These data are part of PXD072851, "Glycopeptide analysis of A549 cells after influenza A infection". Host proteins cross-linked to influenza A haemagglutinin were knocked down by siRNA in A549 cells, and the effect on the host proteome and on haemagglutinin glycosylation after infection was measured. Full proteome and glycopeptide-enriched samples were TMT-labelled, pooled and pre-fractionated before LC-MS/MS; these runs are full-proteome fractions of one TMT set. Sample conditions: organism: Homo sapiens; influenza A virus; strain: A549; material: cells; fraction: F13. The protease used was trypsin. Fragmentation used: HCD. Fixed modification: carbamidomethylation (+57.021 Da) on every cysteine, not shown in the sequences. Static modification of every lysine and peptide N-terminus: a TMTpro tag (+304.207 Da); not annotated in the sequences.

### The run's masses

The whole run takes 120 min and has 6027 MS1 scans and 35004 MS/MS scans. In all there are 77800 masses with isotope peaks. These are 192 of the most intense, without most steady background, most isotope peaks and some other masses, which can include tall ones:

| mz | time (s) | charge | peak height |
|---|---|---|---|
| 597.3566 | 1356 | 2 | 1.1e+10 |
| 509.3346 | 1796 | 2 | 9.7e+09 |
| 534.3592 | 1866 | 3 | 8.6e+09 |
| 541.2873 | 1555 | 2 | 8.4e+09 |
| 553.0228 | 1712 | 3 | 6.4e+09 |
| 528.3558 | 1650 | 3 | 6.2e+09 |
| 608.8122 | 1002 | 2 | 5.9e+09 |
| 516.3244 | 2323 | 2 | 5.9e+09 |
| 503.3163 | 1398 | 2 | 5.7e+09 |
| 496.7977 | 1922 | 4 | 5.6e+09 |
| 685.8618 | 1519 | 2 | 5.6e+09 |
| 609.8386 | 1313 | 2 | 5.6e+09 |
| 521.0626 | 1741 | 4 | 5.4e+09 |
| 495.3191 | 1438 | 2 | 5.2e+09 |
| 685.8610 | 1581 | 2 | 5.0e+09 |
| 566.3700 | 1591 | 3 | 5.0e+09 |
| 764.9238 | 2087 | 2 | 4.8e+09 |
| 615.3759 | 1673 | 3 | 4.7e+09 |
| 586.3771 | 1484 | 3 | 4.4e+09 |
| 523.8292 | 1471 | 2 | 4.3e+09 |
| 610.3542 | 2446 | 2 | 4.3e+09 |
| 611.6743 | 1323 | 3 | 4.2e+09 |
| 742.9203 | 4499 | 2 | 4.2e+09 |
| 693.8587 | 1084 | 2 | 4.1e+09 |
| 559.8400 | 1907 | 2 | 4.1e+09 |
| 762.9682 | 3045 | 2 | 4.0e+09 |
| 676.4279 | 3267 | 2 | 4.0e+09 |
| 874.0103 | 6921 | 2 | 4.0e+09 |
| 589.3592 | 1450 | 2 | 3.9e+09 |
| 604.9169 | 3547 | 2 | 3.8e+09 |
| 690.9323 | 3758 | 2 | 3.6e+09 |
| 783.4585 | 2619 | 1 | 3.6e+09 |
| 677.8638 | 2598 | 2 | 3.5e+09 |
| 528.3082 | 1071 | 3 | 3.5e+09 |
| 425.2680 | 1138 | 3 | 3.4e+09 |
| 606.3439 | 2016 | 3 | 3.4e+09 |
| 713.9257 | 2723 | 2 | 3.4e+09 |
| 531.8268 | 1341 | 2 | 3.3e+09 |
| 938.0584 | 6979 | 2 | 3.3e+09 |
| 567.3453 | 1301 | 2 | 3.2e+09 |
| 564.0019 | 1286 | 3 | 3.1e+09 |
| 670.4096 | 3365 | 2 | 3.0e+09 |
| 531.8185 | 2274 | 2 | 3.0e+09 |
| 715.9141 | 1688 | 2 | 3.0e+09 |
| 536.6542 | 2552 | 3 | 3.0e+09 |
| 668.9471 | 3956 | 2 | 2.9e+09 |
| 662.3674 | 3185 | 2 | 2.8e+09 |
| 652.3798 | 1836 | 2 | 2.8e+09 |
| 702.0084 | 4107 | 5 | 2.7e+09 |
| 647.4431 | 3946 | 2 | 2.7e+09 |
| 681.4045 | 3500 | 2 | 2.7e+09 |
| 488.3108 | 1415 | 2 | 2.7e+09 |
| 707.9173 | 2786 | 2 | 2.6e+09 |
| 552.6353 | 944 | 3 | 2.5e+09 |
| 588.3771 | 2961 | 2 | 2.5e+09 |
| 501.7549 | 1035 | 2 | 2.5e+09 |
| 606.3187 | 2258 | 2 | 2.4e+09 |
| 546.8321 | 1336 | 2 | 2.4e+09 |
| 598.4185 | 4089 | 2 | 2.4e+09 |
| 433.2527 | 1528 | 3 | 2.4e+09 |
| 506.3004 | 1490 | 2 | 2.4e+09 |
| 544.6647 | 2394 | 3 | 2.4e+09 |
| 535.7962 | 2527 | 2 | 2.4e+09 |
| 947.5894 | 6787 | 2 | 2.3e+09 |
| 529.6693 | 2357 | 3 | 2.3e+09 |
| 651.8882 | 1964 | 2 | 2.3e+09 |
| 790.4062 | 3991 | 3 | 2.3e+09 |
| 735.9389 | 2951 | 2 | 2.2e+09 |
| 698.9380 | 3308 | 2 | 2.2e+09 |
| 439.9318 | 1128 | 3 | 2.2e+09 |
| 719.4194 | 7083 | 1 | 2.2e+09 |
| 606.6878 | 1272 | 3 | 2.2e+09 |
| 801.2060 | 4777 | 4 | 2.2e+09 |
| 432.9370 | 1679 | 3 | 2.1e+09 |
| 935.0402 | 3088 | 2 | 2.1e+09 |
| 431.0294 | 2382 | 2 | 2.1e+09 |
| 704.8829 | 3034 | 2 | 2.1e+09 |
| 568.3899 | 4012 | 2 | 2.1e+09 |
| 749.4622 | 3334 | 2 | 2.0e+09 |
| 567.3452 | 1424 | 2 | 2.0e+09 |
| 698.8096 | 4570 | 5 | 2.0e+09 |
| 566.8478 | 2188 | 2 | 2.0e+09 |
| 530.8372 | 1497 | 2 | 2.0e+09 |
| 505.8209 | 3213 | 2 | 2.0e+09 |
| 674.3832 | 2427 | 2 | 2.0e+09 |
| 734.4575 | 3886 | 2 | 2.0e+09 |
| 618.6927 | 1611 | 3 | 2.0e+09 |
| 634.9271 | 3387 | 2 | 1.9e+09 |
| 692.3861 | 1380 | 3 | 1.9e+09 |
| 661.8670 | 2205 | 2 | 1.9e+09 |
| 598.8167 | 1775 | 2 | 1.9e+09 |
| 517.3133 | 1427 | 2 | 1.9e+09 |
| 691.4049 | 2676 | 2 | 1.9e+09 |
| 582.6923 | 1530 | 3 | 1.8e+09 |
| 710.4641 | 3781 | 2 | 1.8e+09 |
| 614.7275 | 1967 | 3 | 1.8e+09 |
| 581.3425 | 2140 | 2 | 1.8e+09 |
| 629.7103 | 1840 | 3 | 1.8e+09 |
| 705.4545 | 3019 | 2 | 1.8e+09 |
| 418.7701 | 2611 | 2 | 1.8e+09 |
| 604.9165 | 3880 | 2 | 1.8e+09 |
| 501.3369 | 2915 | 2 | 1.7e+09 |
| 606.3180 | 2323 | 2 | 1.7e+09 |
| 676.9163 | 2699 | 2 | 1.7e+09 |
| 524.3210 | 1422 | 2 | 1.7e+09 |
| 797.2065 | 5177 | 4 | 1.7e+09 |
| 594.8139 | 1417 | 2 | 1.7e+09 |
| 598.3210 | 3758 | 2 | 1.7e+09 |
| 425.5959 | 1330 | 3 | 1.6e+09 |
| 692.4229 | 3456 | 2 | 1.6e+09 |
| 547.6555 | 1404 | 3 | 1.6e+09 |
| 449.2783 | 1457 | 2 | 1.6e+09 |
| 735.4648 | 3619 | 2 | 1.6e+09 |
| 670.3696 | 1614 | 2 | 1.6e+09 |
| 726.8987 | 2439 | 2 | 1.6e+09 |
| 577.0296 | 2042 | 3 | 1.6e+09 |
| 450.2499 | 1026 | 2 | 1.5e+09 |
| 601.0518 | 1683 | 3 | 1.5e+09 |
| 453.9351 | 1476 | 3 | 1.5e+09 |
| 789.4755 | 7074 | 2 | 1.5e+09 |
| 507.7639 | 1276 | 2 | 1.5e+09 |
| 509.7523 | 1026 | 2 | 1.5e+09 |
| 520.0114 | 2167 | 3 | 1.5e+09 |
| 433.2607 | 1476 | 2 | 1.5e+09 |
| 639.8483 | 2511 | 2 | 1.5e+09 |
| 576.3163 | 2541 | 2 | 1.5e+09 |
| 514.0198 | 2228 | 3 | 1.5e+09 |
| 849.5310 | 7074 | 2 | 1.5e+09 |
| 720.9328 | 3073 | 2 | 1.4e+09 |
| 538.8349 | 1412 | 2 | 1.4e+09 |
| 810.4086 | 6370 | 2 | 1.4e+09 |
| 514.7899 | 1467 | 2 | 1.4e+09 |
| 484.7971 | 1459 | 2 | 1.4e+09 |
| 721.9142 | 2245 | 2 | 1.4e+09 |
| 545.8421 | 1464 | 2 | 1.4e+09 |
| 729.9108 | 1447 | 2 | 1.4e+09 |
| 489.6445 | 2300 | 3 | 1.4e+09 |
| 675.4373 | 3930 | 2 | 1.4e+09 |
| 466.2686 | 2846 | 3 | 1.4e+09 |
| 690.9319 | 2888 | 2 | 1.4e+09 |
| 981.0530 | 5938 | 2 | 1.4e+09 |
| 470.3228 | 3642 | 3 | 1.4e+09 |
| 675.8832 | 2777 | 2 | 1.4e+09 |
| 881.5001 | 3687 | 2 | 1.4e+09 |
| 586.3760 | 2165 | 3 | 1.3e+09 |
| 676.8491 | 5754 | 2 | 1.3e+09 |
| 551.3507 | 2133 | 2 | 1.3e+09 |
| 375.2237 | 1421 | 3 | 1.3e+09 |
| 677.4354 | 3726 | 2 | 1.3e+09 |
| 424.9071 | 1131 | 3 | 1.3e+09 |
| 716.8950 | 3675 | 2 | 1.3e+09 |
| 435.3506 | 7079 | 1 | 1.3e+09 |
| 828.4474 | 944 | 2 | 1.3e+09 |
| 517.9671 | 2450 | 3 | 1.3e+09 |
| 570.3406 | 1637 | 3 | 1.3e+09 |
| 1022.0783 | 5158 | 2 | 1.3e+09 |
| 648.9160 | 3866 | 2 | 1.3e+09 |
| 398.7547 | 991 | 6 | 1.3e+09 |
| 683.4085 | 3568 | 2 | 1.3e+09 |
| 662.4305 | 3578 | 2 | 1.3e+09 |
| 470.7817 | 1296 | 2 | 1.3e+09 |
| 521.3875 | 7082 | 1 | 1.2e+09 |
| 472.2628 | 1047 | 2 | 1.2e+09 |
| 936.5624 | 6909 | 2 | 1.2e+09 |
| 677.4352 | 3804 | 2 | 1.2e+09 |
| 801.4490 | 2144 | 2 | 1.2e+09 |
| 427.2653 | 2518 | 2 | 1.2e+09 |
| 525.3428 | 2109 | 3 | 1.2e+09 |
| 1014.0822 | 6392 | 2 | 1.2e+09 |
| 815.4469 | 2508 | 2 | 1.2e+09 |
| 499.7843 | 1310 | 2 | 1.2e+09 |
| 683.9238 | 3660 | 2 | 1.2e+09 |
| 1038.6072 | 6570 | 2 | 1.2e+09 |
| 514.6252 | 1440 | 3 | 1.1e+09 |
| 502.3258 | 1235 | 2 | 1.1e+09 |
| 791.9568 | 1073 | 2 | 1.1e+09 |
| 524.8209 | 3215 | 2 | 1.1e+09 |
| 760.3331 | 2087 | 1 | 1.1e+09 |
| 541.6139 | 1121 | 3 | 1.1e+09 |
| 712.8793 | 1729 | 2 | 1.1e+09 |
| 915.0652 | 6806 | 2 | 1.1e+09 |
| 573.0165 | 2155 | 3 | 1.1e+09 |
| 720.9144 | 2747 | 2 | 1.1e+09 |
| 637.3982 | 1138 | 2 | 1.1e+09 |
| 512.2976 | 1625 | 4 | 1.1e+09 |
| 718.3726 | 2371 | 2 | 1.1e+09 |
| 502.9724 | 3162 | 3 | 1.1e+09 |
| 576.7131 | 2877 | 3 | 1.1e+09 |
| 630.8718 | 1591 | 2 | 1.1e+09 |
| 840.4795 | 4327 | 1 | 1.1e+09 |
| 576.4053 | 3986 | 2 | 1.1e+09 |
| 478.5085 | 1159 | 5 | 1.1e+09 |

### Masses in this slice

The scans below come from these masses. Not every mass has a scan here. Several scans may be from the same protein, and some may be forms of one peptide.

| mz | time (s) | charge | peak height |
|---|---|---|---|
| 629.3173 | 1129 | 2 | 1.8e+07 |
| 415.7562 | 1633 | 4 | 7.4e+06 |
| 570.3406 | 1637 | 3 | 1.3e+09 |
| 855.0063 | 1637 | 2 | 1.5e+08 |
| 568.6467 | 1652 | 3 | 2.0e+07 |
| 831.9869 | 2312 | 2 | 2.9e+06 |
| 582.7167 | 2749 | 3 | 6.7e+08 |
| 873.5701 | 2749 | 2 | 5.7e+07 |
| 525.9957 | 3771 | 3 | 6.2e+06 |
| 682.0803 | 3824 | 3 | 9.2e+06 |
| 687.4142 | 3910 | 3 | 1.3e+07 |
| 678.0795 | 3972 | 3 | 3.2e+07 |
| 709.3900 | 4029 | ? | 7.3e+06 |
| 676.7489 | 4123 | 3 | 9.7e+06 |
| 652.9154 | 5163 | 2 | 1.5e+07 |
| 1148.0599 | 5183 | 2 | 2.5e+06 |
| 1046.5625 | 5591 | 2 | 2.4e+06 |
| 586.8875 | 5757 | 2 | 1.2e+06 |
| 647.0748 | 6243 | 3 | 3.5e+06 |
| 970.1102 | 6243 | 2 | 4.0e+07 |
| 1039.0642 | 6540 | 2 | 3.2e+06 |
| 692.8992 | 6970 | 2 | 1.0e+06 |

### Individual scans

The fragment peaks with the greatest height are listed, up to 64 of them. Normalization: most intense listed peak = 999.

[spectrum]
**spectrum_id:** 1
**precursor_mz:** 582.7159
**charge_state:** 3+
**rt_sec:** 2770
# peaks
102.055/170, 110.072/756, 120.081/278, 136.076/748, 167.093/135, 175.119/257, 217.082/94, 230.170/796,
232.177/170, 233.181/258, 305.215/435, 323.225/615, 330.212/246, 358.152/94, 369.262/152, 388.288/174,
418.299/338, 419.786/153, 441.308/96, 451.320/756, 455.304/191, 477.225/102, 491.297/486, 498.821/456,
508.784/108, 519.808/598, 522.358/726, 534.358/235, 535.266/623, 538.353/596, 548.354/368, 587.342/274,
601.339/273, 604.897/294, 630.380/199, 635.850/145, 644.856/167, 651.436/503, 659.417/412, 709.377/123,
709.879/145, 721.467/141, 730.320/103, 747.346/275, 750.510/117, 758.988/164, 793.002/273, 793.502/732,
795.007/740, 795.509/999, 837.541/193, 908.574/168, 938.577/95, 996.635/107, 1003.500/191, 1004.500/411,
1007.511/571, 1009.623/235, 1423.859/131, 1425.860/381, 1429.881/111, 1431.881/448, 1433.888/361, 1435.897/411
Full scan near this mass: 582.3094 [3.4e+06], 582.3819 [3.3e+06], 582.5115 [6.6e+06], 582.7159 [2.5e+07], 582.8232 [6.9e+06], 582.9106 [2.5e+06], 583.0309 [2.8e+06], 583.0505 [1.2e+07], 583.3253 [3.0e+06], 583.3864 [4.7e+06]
Ions assigned: y1 (451.32), y2 (538.35), y3 (651.44), y4 (750.51), y5 (837.54), y6 (908.57), y7 (1009.62), b1^2 (369.26), b2^2 (419.79), b3^2 (455.30), b4 (996.64), b4^2 (498.82), b5^2 (548.35), b6^2 (604.90), whole tag (305.22)
Interpretation: KTASVLSK, 99%
Source protein: Ribosomal L1 domain-containing protein 1 (RSL1D1, O76021)

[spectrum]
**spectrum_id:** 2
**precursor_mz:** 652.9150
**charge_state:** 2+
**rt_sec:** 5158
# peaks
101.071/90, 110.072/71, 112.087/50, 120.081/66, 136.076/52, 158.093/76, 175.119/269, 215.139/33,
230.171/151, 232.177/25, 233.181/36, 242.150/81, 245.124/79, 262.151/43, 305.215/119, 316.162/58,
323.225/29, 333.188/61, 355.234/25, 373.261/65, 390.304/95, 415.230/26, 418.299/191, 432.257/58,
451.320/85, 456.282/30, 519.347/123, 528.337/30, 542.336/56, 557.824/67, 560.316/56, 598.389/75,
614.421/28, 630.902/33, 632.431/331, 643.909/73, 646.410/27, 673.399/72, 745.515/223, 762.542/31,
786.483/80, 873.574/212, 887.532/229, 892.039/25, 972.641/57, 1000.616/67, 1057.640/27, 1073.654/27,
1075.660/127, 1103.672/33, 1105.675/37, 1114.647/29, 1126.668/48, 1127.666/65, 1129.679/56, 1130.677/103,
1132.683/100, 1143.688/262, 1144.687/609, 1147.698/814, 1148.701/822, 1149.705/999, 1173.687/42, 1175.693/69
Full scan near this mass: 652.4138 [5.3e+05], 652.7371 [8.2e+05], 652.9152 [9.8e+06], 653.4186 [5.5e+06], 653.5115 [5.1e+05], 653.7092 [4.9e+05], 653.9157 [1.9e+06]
Ions assigned: y1 (175.12), y2 (262.15), y3 (333.19), y4 (432.26), y5 (560.32), y6 (673.40), y7 (786.48), y8 (887.53), b1 (418.30), b2 (519.35), b3 (632.43), b4 (745.52), b5 (873.57), b6 (972.64), y1-NH3 (158.09), y2-NH3 (245.12), y3-NH3 (316.16), y4-NH3 (415.23), b3-H2O (614.42), a1 (390.30), parent-H2O^2 (643.91), int(LLQ) (355.23), int(TLLQ) (456.28), immonium Q (101.07), immonium R-NH3 (112.09), whole tag (305.22)
Interpretation: LTLLQVASR, 99%
Source protein: Chromosome-associated kinesin KIF4A (KIF4A, O95239)

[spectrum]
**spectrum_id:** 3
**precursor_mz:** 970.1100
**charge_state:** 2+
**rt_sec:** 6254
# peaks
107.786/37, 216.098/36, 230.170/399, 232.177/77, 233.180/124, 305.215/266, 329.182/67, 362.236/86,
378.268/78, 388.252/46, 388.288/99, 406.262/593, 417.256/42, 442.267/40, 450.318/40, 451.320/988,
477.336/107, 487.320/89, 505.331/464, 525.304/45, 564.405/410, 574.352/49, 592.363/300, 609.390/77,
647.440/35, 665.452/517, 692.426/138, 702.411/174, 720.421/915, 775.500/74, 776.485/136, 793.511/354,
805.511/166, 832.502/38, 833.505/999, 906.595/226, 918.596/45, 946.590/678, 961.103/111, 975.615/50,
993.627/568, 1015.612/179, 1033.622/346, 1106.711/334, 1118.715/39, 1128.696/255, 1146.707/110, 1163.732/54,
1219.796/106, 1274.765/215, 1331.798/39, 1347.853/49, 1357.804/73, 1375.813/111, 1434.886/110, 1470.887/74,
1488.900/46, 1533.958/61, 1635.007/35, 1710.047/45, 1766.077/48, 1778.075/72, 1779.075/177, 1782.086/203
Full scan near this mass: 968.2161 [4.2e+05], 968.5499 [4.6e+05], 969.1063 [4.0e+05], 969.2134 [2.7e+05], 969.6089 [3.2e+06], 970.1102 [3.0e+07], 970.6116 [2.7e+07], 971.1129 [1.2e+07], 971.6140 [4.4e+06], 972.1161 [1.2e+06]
Ions assigned: y1 (451.32), y2 (564.41), y3 (665.45), y4 (793.51), y5 (906.60), y6 (993.63), y7 (1106.71), y8 (1219.80), y9 (1347.85), y10 (1434.89), y11 (1533.96), b1 (406.26), b2 (505.33), b3 (592.36), b4 (720.42), b5 (833.51), b6 (946.59), b7 (1033.62), b8 (1146.71), b9 (1274.77), b10 (1375.81), b11 (1488.90), y3-H2O (647.44), y4-H2O (775.50), y4-NH3 (776.49), y6-H2O (975.62), b2-H2O (487.32), b3-H2O (574.35), b4-H2O (702.41), b7-H2O (1015.61), b8-H2O (1128.70), b10-H2O (1357.80), b11-H2O (1470.89), a1 (378.27), a2 (477.34), a4 (692.43), a5 (805.51), a6 (918.60), a8 (1118.72), parent-H2O^2 (961.10), int(SQ) (216.10), int(SQI) (329.18), int(SQII) (442.27), whole tag (305.22)
Interpretation: TVSQIISLQTLK, 99%
Source protein: Ribosomal L1 domain-containing protein 1 (RSL1D1, O76021)

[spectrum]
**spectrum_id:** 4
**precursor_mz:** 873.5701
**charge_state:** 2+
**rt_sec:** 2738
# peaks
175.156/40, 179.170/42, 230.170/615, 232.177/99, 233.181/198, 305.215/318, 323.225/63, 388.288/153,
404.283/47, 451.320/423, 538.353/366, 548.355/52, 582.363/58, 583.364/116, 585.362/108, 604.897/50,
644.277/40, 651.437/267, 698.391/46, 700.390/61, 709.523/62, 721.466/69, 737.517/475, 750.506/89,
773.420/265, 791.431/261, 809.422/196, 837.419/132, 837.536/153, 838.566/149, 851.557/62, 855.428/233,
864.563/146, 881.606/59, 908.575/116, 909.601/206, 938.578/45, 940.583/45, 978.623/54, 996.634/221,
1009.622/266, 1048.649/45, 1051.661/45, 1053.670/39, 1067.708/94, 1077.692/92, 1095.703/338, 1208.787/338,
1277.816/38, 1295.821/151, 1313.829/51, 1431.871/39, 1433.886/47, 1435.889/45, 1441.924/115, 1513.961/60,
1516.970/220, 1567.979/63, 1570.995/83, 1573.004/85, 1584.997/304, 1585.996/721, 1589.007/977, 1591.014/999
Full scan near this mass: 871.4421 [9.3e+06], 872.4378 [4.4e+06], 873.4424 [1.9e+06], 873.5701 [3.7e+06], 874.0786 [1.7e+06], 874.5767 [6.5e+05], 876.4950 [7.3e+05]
Same neutral mass as scan 1, in a different charge state. The peaks in common include scan 1's b6^2, y1, y2, y3, y4, y5, y6 and y7.
Ions assigned: y1 (451.32), y2 (538.35), y3 (651.44), y4 (750.51), y5 (837.54), y6 (908.58), y7 (1009.62), b1 (737.52), b2 (838.57), b3 (909.60), b4 (996.63), b5 (1095.70), b5^2 (548.36), b6 (1208.79), b6^2 (604.90), b7 (1295.82), b4-H2O (978.62), b5-H2O (1077.69), b7-H2O (1277.82), a1 (709.52), a3 (881.61), a5 (1067.71), parent-H2O^2 (864.56), whole tag (305.22)
Interpretation: KTASVLSK, 99%
Source protein: Ribosomal L1 domain-containing protein 1 (RSL1D1, O76021)

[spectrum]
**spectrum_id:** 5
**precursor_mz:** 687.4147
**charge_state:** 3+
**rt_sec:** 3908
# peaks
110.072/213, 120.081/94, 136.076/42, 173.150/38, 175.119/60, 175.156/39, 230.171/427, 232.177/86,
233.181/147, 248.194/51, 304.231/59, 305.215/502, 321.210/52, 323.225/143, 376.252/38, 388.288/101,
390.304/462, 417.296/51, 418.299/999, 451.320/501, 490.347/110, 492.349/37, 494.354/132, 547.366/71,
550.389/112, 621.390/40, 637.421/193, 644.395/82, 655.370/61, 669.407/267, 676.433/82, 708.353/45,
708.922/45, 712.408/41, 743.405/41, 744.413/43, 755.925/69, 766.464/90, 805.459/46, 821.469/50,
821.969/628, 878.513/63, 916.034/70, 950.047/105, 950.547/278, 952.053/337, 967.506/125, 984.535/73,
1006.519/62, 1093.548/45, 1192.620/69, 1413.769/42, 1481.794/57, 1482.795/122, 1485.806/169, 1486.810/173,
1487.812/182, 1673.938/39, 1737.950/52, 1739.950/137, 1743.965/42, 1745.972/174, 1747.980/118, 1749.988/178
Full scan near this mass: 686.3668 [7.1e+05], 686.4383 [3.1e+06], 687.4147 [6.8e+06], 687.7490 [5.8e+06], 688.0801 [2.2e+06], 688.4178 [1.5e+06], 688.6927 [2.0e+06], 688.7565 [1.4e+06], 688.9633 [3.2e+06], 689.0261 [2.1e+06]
Ions assigned: y1 (451.32), y2 (550.39), y3 (637.42), y4 (766.46), y5 (984.54), y6^2 (708.92), y8^2 (821.97), b1 (418.30), b3 (644.40), b6^2 (712.41), b7^2 (755.93), b8^2 (805.46), y5-NH3 (967.51), a1 (390.30), int(PEKW(diox)E) (1006.52), int(PEKW(diox)ES) (1093.55), whole tag (305.22)
Interpretation: LPEKW(diox)ESVK, 90%
Source protein: Ribosomal L1 domain-containing protein 1 (RSL1D1, O76021)

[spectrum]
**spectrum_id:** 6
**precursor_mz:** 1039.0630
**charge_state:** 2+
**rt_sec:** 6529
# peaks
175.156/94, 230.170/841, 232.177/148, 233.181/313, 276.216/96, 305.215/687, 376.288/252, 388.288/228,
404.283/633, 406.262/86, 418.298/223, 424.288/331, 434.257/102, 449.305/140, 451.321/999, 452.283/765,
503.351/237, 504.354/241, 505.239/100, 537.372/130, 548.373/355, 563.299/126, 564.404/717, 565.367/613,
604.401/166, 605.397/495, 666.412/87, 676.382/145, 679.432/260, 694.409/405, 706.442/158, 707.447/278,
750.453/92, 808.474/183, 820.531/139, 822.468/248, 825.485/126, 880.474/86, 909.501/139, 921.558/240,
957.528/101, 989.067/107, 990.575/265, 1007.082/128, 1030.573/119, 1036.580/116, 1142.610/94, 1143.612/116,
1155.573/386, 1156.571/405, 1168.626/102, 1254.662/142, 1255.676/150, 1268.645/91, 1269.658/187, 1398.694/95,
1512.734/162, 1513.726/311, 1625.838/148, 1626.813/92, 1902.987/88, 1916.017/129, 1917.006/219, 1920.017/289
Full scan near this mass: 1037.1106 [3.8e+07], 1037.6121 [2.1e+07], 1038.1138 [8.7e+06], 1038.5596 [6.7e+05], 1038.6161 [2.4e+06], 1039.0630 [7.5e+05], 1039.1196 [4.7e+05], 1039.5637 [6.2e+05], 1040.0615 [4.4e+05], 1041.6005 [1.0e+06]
Ions assigned: y1 (451.32), y2 (564.40), y3 (679.43), y4 (808.47), y5 (921.56), y6 (1036.58), y8 (1254.66), b1 (452.28), b2 (565.37), b3 (694.41), b4 (822.47), b5 (909.50), b7 (1155.57), b8 (1268.65), b10 (1512.73), a1 (424.29), a2 (537.37), a3 (666.41), whole tag (305.22), b7 iso1 (1156.57), y8 iso1 (1255.68), b8 iso1 (1269.66), b10 iso1 (1513.73)
Interpretation: FLEQSMDIEDLK picked at isotope +1, 99%
Source protein: Chromosome-associated kinesin KIF4A (KIF4A, O95239) (or a close relative)

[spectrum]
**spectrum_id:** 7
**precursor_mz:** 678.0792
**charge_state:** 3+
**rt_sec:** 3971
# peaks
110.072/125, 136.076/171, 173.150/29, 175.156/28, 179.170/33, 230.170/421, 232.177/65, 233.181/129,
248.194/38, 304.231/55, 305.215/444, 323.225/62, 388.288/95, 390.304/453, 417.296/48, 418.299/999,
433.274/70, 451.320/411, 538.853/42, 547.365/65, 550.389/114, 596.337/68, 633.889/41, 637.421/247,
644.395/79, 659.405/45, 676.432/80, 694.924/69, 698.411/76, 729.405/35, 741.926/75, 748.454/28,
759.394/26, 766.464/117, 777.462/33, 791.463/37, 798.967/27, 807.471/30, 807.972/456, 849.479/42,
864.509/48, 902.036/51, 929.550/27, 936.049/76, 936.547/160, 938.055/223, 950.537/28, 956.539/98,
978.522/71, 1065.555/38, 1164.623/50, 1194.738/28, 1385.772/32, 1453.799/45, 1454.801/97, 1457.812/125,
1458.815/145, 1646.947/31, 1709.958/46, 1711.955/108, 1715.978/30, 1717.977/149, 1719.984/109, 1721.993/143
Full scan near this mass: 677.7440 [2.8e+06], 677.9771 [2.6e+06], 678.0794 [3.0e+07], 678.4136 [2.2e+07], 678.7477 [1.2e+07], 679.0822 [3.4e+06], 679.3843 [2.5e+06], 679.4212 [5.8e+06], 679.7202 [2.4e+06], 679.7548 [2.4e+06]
Compared with scan 5, this peptide measures about 28.01 Da lighter. Recurring here: that scan's b1, b3, y1, y2, y3 and y4. Shifted by that mass, divided by the ion's charge: scan 5's b6^2 to 698.41, b7^2 to 741.93, b8^2 to 791.46, y5 to 956.54, y6^2 to 694.92.
Ions assigned: y1 (451.32), y2 (550.39), y3 (637.42), y4 (766.46), y5 (956.54), y6^2 (694.92), y8^2 (807.97), b1 (418.30), b3 (644.40), b4^2 (538.85), b5^2 (633.89), b6^2 (698.41), b7^2 (741.93), b8^2 (791.46), y4-H2O (748.45), y8-H2O^2 (798.97), a1 (390.30), int(PEK) (659.41), int(PEKW(kyn)) (849.48), int(PEKW(kyn)E) (978.52), int(PEKW(kyn)ES) (1065.56), whole tag (305.22)
Interpretation: LPEKW(kyn)ESVK, 90%
Source protein: Ribosomal L1 domain-containing protein 1 (RSL1D1, O76021)

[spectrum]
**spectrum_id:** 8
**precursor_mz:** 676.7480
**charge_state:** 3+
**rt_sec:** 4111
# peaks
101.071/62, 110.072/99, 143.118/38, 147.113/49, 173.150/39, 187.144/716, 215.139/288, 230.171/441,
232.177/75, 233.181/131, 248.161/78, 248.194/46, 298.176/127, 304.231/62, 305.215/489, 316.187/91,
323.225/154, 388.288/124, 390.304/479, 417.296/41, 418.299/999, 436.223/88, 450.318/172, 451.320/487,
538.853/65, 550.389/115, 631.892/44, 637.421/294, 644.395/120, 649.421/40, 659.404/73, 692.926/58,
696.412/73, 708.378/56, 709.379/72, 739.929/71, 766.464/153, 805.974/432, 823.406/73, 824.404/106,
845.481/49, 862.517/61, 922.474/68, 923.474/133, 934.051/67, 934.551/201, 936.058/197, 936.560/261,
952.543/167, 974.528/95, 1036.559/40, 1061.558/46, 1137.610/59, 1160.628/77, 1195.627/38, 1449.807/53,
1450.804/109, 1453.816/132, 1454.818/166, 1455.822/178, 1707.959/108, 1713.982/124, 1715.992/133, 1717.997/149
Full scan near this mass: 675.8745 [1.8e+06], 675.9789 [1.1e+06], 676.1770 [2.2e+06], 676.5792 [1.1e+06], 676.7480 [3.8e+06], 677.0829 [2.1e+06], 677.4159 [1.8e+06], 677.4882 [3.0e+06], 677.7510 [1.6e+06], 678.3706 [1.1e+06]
Relative to scan 7, this peptide measures about 3.99 Da lighter. The peaks in common include that scan's b1, b3, b4^2, y1, y2, y3 and y4. Moved by the same mass, divided by the ion's charge: that scan's b5^2 to 631.89, b6^2 to 696.41, b7^2 to 739.93, y5 to 952.54, y6^2 to 692.93.
Ions assigned: y1 (451.32), y2 (550.39), y3 (637.42), y4 (766.46), y5 (952.54), y6^2 (692.93), y8^2 (805.97), b1 (418.30), b3 (644.40), b4^2 (538.85), b5^2 (631.89), b6^2 (696.41), b7^2 (739.93), a1 (390.30), int(PEK) (659.40), int(PEKW) (845.48), int(PEKWE) (974.53), int(PEKWES) (1061.56), whole tag (305.22)
Interpretation: LPEKWESVK, 99%
Source protein: Ribosomal L1 domain-containing protein 1 (RSL1D1, O76021)

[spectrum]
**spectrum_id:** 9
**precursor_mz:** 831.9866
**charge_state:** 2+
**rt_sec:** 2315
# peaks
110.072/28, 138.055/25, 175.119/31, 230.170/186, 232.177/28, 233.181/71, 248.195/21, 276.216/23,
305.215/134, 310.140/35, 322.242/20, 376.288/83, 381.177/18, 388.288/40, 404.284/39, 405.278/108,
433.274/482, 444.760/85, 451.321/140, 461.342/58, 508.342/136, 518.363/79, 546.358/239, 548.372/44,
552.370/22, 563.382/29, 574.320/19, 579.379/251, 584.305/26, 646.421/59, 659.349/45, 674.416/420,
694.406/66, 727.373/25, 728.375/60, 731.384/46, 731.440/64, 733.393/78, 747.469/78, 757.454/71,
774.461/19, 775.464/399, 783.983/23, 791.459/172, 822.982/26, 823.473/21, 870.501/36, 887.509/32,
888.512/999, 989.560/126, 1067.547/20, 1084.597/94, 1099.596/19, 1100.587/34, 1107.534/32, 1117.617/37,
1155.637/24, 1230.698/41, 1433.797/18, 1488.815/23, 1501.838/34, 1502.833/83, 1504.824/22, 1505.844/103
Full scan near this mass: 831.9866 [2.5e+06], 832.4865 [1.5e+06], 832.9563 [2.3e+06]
Ions assigned: y1 (451.32), y2 (508.34), y3 (579.38), y4 (694.41), y5 (791.46), y6 (888.51), y6^2 (444.76), y7 (989.56), y8 (1117.62), y9 (1230.70), b1 (433.27), b2 (546.36), b3 (674.42), b4 (775.46), b7 (1084.60), b8 (1155.64), y6-H2O (870.50), y8-NH3 (1100.59), b4-H2O (757.45), a1 (405.28), a2 (518.36), a3 (646.42), a4 (747.47), parent-H2O^2 (822.98), parent-NH3^2 (823.47), int(PPD) (310.14), int(PPDA) (381.18), whole tag (305.22)
Interpretation: QIQTPPDAGK, 99%
Source protein: Transcription initiation factor TFIID subunit 3 (TAF3, Q5VWG9)

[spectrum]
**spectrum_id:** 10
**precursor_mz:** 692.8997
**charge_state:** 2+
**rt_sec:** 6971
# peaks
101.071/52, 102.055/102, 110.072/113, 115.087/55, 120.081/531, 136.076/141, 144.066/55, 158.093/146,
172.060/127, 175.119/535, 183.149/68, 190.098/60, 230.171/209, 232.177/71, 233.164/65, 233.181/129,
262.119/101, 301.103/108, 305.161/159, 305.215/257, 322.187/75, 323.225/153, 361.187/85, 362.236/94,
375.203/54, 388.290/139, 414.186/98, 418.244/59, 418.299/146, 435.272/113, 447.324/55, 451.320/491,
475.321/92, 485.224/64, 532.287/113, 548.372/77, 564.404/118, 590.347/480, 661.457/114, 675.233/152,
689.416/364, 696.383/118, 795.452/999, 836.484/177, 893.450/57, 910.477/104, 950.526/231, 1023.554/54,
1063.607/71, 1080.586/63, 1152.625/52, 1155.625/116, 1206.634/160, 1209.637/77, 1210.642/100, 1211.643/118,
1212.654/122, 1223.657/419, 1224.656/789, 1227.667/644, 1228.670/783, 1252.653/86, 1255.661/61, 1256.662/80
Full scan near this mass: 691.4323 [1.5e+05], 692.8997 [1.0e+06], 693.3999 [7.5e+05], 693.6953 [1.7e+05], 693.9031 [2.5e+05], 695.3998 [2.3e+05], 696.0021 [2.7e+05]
Ions assigned: y1 (175.12), y2 (322.19), y3 (435.27), y5 (696.38), y6 (795.45), y7 (910.48), y8 (1023.55), b1 (362.24), b2 (475.32), b3 (590.35), b4 (689.42), b5 (836.48), b6 (950.53), b7 (1063.61), y1-NH3 (158.09), y2-NH3 (305.16), y3-NH3 (418.24), y4-NH3 (532.29), y7-NH3 (893.45), a2 (447.32), int(VFN) (361.19), int(FNL) (375.20), immonium F (120.08), whole tag (305.22)
Interpretation: GIDVFNLFR, 99%
Source protein: Protein FAM200C (FAM200C, Q8IZ13)

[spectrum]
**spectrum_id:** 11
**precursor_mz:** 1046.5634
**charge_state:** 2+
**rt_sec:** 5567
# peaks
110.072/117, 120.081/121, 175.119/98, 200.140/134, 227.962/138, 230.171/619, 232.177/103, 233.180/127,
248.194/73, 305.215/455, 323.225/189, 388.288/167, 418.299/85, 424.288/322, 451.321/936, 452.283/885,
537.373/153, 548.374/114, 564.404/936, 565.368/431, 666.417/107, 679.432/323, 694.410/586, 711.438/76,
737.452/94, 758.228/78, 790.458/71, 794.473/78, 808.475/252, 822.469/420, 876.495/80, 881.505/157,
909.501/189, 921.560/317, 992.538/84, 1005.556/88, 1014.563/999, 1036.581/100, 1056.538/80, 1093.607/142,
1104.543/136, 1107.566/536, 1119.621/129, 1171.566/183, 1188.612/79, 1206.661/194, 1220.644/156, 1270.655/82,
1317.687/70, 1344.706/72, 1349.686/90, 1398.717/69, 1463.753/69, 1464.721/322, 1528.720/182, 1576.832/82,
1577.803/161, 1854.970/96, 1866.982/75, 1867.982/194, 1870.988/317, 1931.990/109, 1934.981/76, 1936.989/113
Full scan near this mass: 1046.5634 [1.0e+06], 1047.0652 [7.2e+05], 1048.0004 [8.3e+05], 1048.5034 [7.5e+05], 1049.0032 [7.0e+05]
Ions assigned: y1 (451.32), y2 (564.40), y3 (679.43), y4 (808.48), y5 (921.56), y6 (1036.58), y8 (1270.66), y9 (1398.72), b1 (452.28), b2 (565.37), b3 (694.41), b4 (822.47), b5 (909.50), b6 (1056.54), b7 (1171.57), b10 (1528.72), y4-H2O (790.46), y7-CH4SO (1119.62), y8-CH4SO (1206.66), y10-CH4SO (1463.75), y11-CH4SO (1576.83), b6-CH4SO (992.54), b7-CH4SO (1107.57), b8-CH4SO (1220.64), b9-CH4SO (1349.69), b10-CH4SO (1464.72), b11-CH4SO (1577.80), a1 (424.29), a2 (537.37), a3 (666.42), a4 (794.47), a5 (881.51), parent-CH4SO^2 (1014.56), immonium F (120.08), whole tag (305.22)
Interpretation: FLEQSM(ox)DIEDLK, 99%
Source protein: Chromosome-associated kinesin KIF4A (KIF4A, O95239) (or a close relative)

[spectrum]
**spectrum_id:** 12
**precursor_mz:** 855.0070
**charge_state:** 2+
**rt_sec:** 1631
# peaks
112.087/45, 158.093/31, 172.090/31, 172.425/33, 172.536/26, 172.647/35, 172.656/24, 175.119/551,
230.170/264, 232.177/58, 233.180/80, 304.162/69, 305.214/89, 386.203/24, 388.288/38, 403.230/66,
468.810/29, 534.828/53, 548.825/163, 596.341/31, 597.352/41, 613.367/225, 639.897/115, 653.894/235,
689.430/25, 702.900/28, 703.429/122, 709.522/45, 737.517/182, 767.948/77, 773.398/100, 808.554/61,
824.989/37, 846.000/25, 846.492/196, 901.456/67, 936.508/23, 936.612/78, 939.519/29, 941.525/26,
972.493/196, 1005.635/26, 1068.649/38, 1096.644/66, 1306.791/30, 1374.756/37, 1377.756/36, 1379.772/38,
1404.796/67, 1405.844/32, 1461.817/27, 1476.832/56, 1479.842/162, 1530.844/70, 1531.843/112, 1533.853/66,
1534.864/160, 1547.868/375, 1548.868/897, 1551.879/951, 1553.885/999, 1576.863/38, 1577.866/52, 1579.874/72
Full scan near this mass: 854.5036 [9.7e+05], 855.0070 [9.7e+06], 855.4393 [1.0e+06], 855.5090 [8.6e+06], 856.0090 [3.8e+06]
Ions assigned: y1 (175.12), y2 (304.16), y3 (403.23), y5 (613.37), y6 (773.40), y7 (901.46), y8 (972.49), b1 (737.52), b2 (808.55), b3 (936.61), b4 (1096.64), b4^2 (548.83), b5^2 (597.35), b6 (1306.79), b6^2 (653.89), b7 (1405.84), b7^2 (703.43), b8^2 (767.95), y1-NH3 (158.09), y3-NH3 (386.20), y5-NH3 (596.34), a1 (709.52), a4 (1068.65), parent-H2O^2 (846.00), parent-NH3^2 (846.49), immonium R-NH3 (112.09), whole tag (305.21)
Interpretation: KAQCPIVER, 99%
Source protein: Small ribosomal subunit protein uS7 (RPS5, P46782)

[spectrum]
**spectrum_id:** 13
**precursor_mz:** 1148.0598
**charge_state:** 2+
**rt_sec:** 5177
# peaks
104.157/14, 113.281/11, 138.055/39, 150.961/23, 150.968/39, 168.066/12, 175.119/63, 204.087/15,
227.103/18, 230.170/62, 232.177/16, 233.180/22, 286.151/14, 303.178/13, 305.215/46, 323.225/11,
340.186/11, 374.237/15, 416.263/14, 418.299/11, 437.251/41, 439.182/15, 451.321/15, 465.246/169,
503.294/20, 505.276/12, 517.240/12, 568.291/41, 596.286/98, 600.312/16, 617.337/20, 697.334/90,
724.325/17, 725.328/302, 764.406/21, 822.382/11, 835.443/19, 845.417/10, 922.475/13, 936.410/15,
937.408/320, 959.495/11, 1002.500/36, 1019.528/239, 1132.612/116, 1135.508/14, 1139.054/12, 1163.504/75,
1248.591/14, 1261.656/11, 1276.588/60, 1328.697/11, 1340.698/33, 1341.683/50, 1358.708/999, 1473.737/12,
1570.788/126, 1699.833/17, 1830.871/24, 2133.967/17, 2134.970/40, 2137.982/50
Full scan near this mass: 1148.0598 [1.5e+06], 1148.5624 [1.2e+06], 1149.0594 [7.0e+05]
Ions assigned: y1 (175.12), y2 (303.18), y3 (416.26), y4 (503.29), y5 (617.34), y6 (764.41), y7 (835.44), y8 (922.48), y9 (1019.53), y10 (1132.61), y11 (1261.66), y12 (1358.71), y13 (1473.74), y14 (1570.79), y15 (1699.83), y16 (1830.87), b1 (465.25), b2 (596.29), b3 (725.33), b4 (822.38), b5 (937.41), b7 (1163.50), b8 (1276.59), y2-NH3 (286.15), y5-NH3 (600.31), y9-NH3 (1002.50), y12-H2O (1340.70), y12-NH3 (1341.68), a1 (437.25), a2 (568.29), a3 (697.33), a7 (1135.51), a8 (1248.59), parent-H2O^2 (1139.05), int(EP) (227.10), int(PEI) (340.19), int(EPDP) (439.18), int(PSAFN) (517.24), whole tag (305.22)
Interpretation: CMEPDPEIPSAFNSLQR, 99%
Source protein: ADP-ribosylhydrolase ARH3 (ADPRS, Q9NX46)

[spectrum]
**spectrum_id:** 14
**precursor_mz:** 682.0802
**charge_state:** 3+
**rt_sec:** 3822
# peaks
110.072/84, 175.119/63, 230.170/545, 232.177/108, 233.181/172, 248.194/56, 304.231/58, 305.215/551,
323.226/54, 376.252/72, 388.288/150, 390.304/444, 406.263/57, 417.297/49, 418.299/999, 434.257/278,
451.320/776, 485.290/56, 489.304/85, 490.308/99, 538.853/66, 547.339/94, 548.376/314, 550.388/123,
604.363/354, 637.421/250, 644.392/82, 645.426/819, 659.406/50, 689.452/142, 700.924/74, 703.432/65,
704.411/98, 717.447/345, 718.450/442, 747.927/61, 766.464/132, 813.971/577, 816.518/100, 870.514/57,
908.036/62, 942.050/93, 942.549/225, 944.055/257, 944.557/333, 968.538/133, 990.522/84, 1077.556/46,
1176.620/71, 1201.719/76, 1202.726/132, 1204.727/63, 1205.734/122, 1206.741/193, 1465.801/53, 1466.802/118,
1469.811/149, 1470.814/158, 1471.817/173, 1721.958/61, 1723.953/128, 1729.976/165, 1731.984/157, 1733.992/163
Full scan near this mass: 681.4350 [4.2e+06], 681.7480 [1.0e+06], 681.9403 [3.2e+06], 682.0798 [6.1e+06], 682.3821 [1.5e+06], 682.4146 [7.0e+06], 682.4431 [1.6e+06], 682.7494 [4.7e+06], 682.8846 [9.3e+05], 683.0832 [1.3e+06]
Against scan 8, this peptide measures about 16.00 Da heavier. Shared peaks include that scan's b1, b3, b4^2, y1, y2, y3 and y4. Shifted by that mass, divided by the ion's charge: that scan's b6^2 to 704.41, b7^2 to 747.93, y5 to 968.54, y6^2 to 700.92, y8^2 to 813.97.
Ions assigned: y1 (451.32), y2 (550.39), y3 (637.42), y4 (766.46), y5 (968.54), y6^2 (700.92), y8^2 (813.97), b1 (418.30), b3 (644.39), b4^2 (538.85), b6^2 (704.41), b7^2 (747.93), a1 (390.30), int(PEK) (659.41), int(PEKW(ox)E) (990.52), int(PEKW(ox)ES) (1077.56), whole tag (305.22)
Interpretation: LPEKW(ox)ESVK, 90%
Source protein: Ribosomal L1 domain-containing protein 1 (RSL1D1, O76021)

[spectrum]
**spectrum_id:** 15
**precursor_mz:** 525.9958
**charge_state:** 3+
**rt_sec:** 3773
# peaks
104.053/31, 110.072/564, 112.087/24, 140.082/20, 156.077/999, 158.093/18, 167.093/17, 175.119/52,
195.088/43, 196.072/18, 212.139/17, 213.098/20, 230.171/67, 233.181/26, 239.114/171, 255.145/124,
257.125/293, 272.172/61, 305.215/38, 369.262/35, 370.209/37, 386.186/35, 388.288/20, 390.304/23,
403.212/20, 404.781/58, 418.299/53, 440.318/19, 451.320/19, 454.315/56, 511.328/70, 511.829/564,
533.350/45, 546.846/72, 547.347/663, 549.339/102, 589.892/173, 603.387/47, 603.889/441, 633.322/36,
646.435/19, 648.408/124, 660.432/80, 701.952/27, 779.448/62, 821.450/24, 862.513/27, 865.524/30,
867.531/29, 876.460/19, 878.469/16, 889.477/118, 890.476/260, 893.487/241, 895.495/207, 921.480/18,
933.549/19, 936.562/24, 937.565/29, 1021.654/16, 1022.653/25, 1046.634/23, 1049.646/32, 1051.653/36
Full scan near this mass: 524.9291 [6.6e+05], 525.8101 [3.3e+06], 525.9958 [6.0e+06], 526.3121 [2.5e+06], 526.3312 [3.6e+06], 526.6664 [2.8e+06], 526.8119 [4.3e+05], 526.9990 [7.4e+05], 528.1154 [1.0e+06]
Ions assigned: y1 (156.08), y2 (257.13), y3 (370.21), b1^2 (369.26), b2^2 (404.78), b3^2 (454.32), b4 (1022.65), b4^2 (511.83), b5^2 (547.35), b6^2 (603.89), b7^2 (660.43), y2-H2O (239.11), y8-H2O (821.45), b8-H2O^2 (701.95), immonium H (110.07), whole tag (305.22)
Interpretation: KAVDALLTH, 99%
Source protein: Ribosomal L1 domain-containing protein 1 (RSL1D1, O76021)

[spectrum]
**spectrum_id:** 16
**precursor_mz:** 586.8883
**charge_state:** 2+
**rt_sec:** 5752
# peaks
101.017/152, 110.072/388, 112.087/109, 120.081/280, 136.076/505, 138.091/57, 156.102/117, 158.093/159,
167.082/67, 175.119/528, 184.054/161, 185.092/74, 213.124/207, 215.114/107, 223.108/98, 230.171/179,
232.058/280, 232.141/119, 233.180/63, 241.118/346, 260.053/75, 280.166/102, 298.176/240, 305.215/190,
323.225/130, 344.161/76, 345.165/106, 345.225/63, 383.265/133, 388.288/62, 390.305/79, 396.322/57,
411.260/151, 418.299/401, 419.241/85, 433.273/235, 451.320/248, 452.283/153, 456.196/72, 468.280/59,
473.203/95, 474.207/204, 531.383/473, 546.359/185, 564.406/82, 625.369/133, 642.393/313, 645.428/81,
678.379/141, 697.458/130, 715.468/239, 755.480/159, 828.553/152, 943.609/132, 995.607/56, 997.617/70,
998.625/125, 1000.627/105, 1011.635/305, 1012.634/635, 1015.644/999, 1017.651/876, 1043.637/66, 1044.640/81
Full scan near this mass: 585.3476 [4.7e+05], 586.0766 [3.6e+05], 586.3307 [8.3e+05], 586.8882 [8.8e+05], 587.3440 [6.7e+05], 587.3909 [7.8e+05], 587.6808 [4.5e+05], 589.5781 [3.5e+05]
Ions assigned: y1 (175.12), y2 (232.14), y3 (345.23), y6 (642.39), y7 (755.48), b1 (418.30), b2 (531.38), b4 (715.47), b5 (828.55), y1-NH3 (158.09), y2-NH3 (215.11), y6-NH3 (625.37), b4-H2O (697.46), a1 (390.31), int(LPS-H2O) (280.17), int(LPS) (298.18), int(LPSL) (411.26), int(PSLIG) (468.28), immonium R-NH3 (112.09), whole tag (305.22)
Interpretation: LLPSLIGR, 99%
Source protein: Ribosomal L1 domain-containing protein 1 (RSL1D1, O76021)

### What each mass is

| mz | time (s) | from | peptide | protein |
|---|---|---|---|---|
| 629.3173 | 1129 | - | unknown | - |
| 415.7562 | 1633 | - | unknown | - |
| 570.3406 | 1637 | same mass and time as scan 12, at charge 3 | KAQCPIVER | RPS5 |
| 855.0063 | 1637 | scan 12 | KAQCPIVER | RPS5 |
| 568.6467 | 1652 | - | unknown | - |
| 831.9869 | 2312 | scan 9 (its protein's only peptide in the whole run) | QIQTPPDAGK | TAF3 (rests on one peptide) |
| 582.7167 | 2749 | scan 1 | KTASVLSK | RSL1D1 |
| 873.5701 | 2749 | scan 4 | KTASVLSK | RSL1D1 |
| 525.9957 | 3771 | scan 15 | KAVDALLTH | RSL1D1 |
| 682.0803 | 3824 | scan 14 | LPEKW(ox)ESVK | RSL1D1 |
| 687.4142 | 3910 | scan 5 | LPEKW(diox)ESVK | RSL1D1 |
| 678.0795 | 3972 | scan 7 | LPEKW(kyn)ESVK | RSL1D1 |
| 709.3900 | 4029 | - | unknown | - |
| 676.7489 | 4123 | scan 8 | LPEKWESVK | RSL1D1 |
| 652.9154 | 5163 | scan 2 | LTLLQVASR | KIF4A |
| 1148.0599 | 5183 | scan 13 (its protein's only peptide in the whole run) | CMEPDPEIPSAFNSLQR | ADPRS (rests on one peptide) |
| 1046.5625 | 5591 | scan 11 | FLEQSM(ox)DIEDLK | KIF4A (or a close relative) |
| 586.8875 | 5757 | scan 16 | LLPSLIGR | RSL1D1 |
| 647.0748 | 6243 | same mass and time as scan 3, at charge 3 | TVSQIISLQTLK | RSL1D1 |
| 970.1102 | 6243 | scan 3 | TVSQIISLQTLK | RSL1D1 |
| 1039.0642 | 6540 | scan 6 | FLEQSMDIEDLK picked at isotope +1 | KIF4A (or a close relative) |
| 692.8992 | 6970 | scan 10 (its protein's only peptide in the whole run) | GIDVFNLFR | FAM200C (rests on one peptide) |

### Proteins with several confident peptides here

- Scans 1, 3, 4, 5, 7, 8, 14, 15 and 16: 5 peptides of Ribosomal L1 domain-containing protein 1 (RSL1D1, O76021). These scans cover residues 38-46, 125-136, 164-171, 241-249 and 311-318 of its 490 residues.
- Scans 2, 6 and 11: 2 peptides of Chromosome-associated kinesin KIF4A (KIF4A, O95239). These scans cover residues 994-1002 and 1034-1045 of its 1232 residues. 1 of the peptides could also come from a close relative.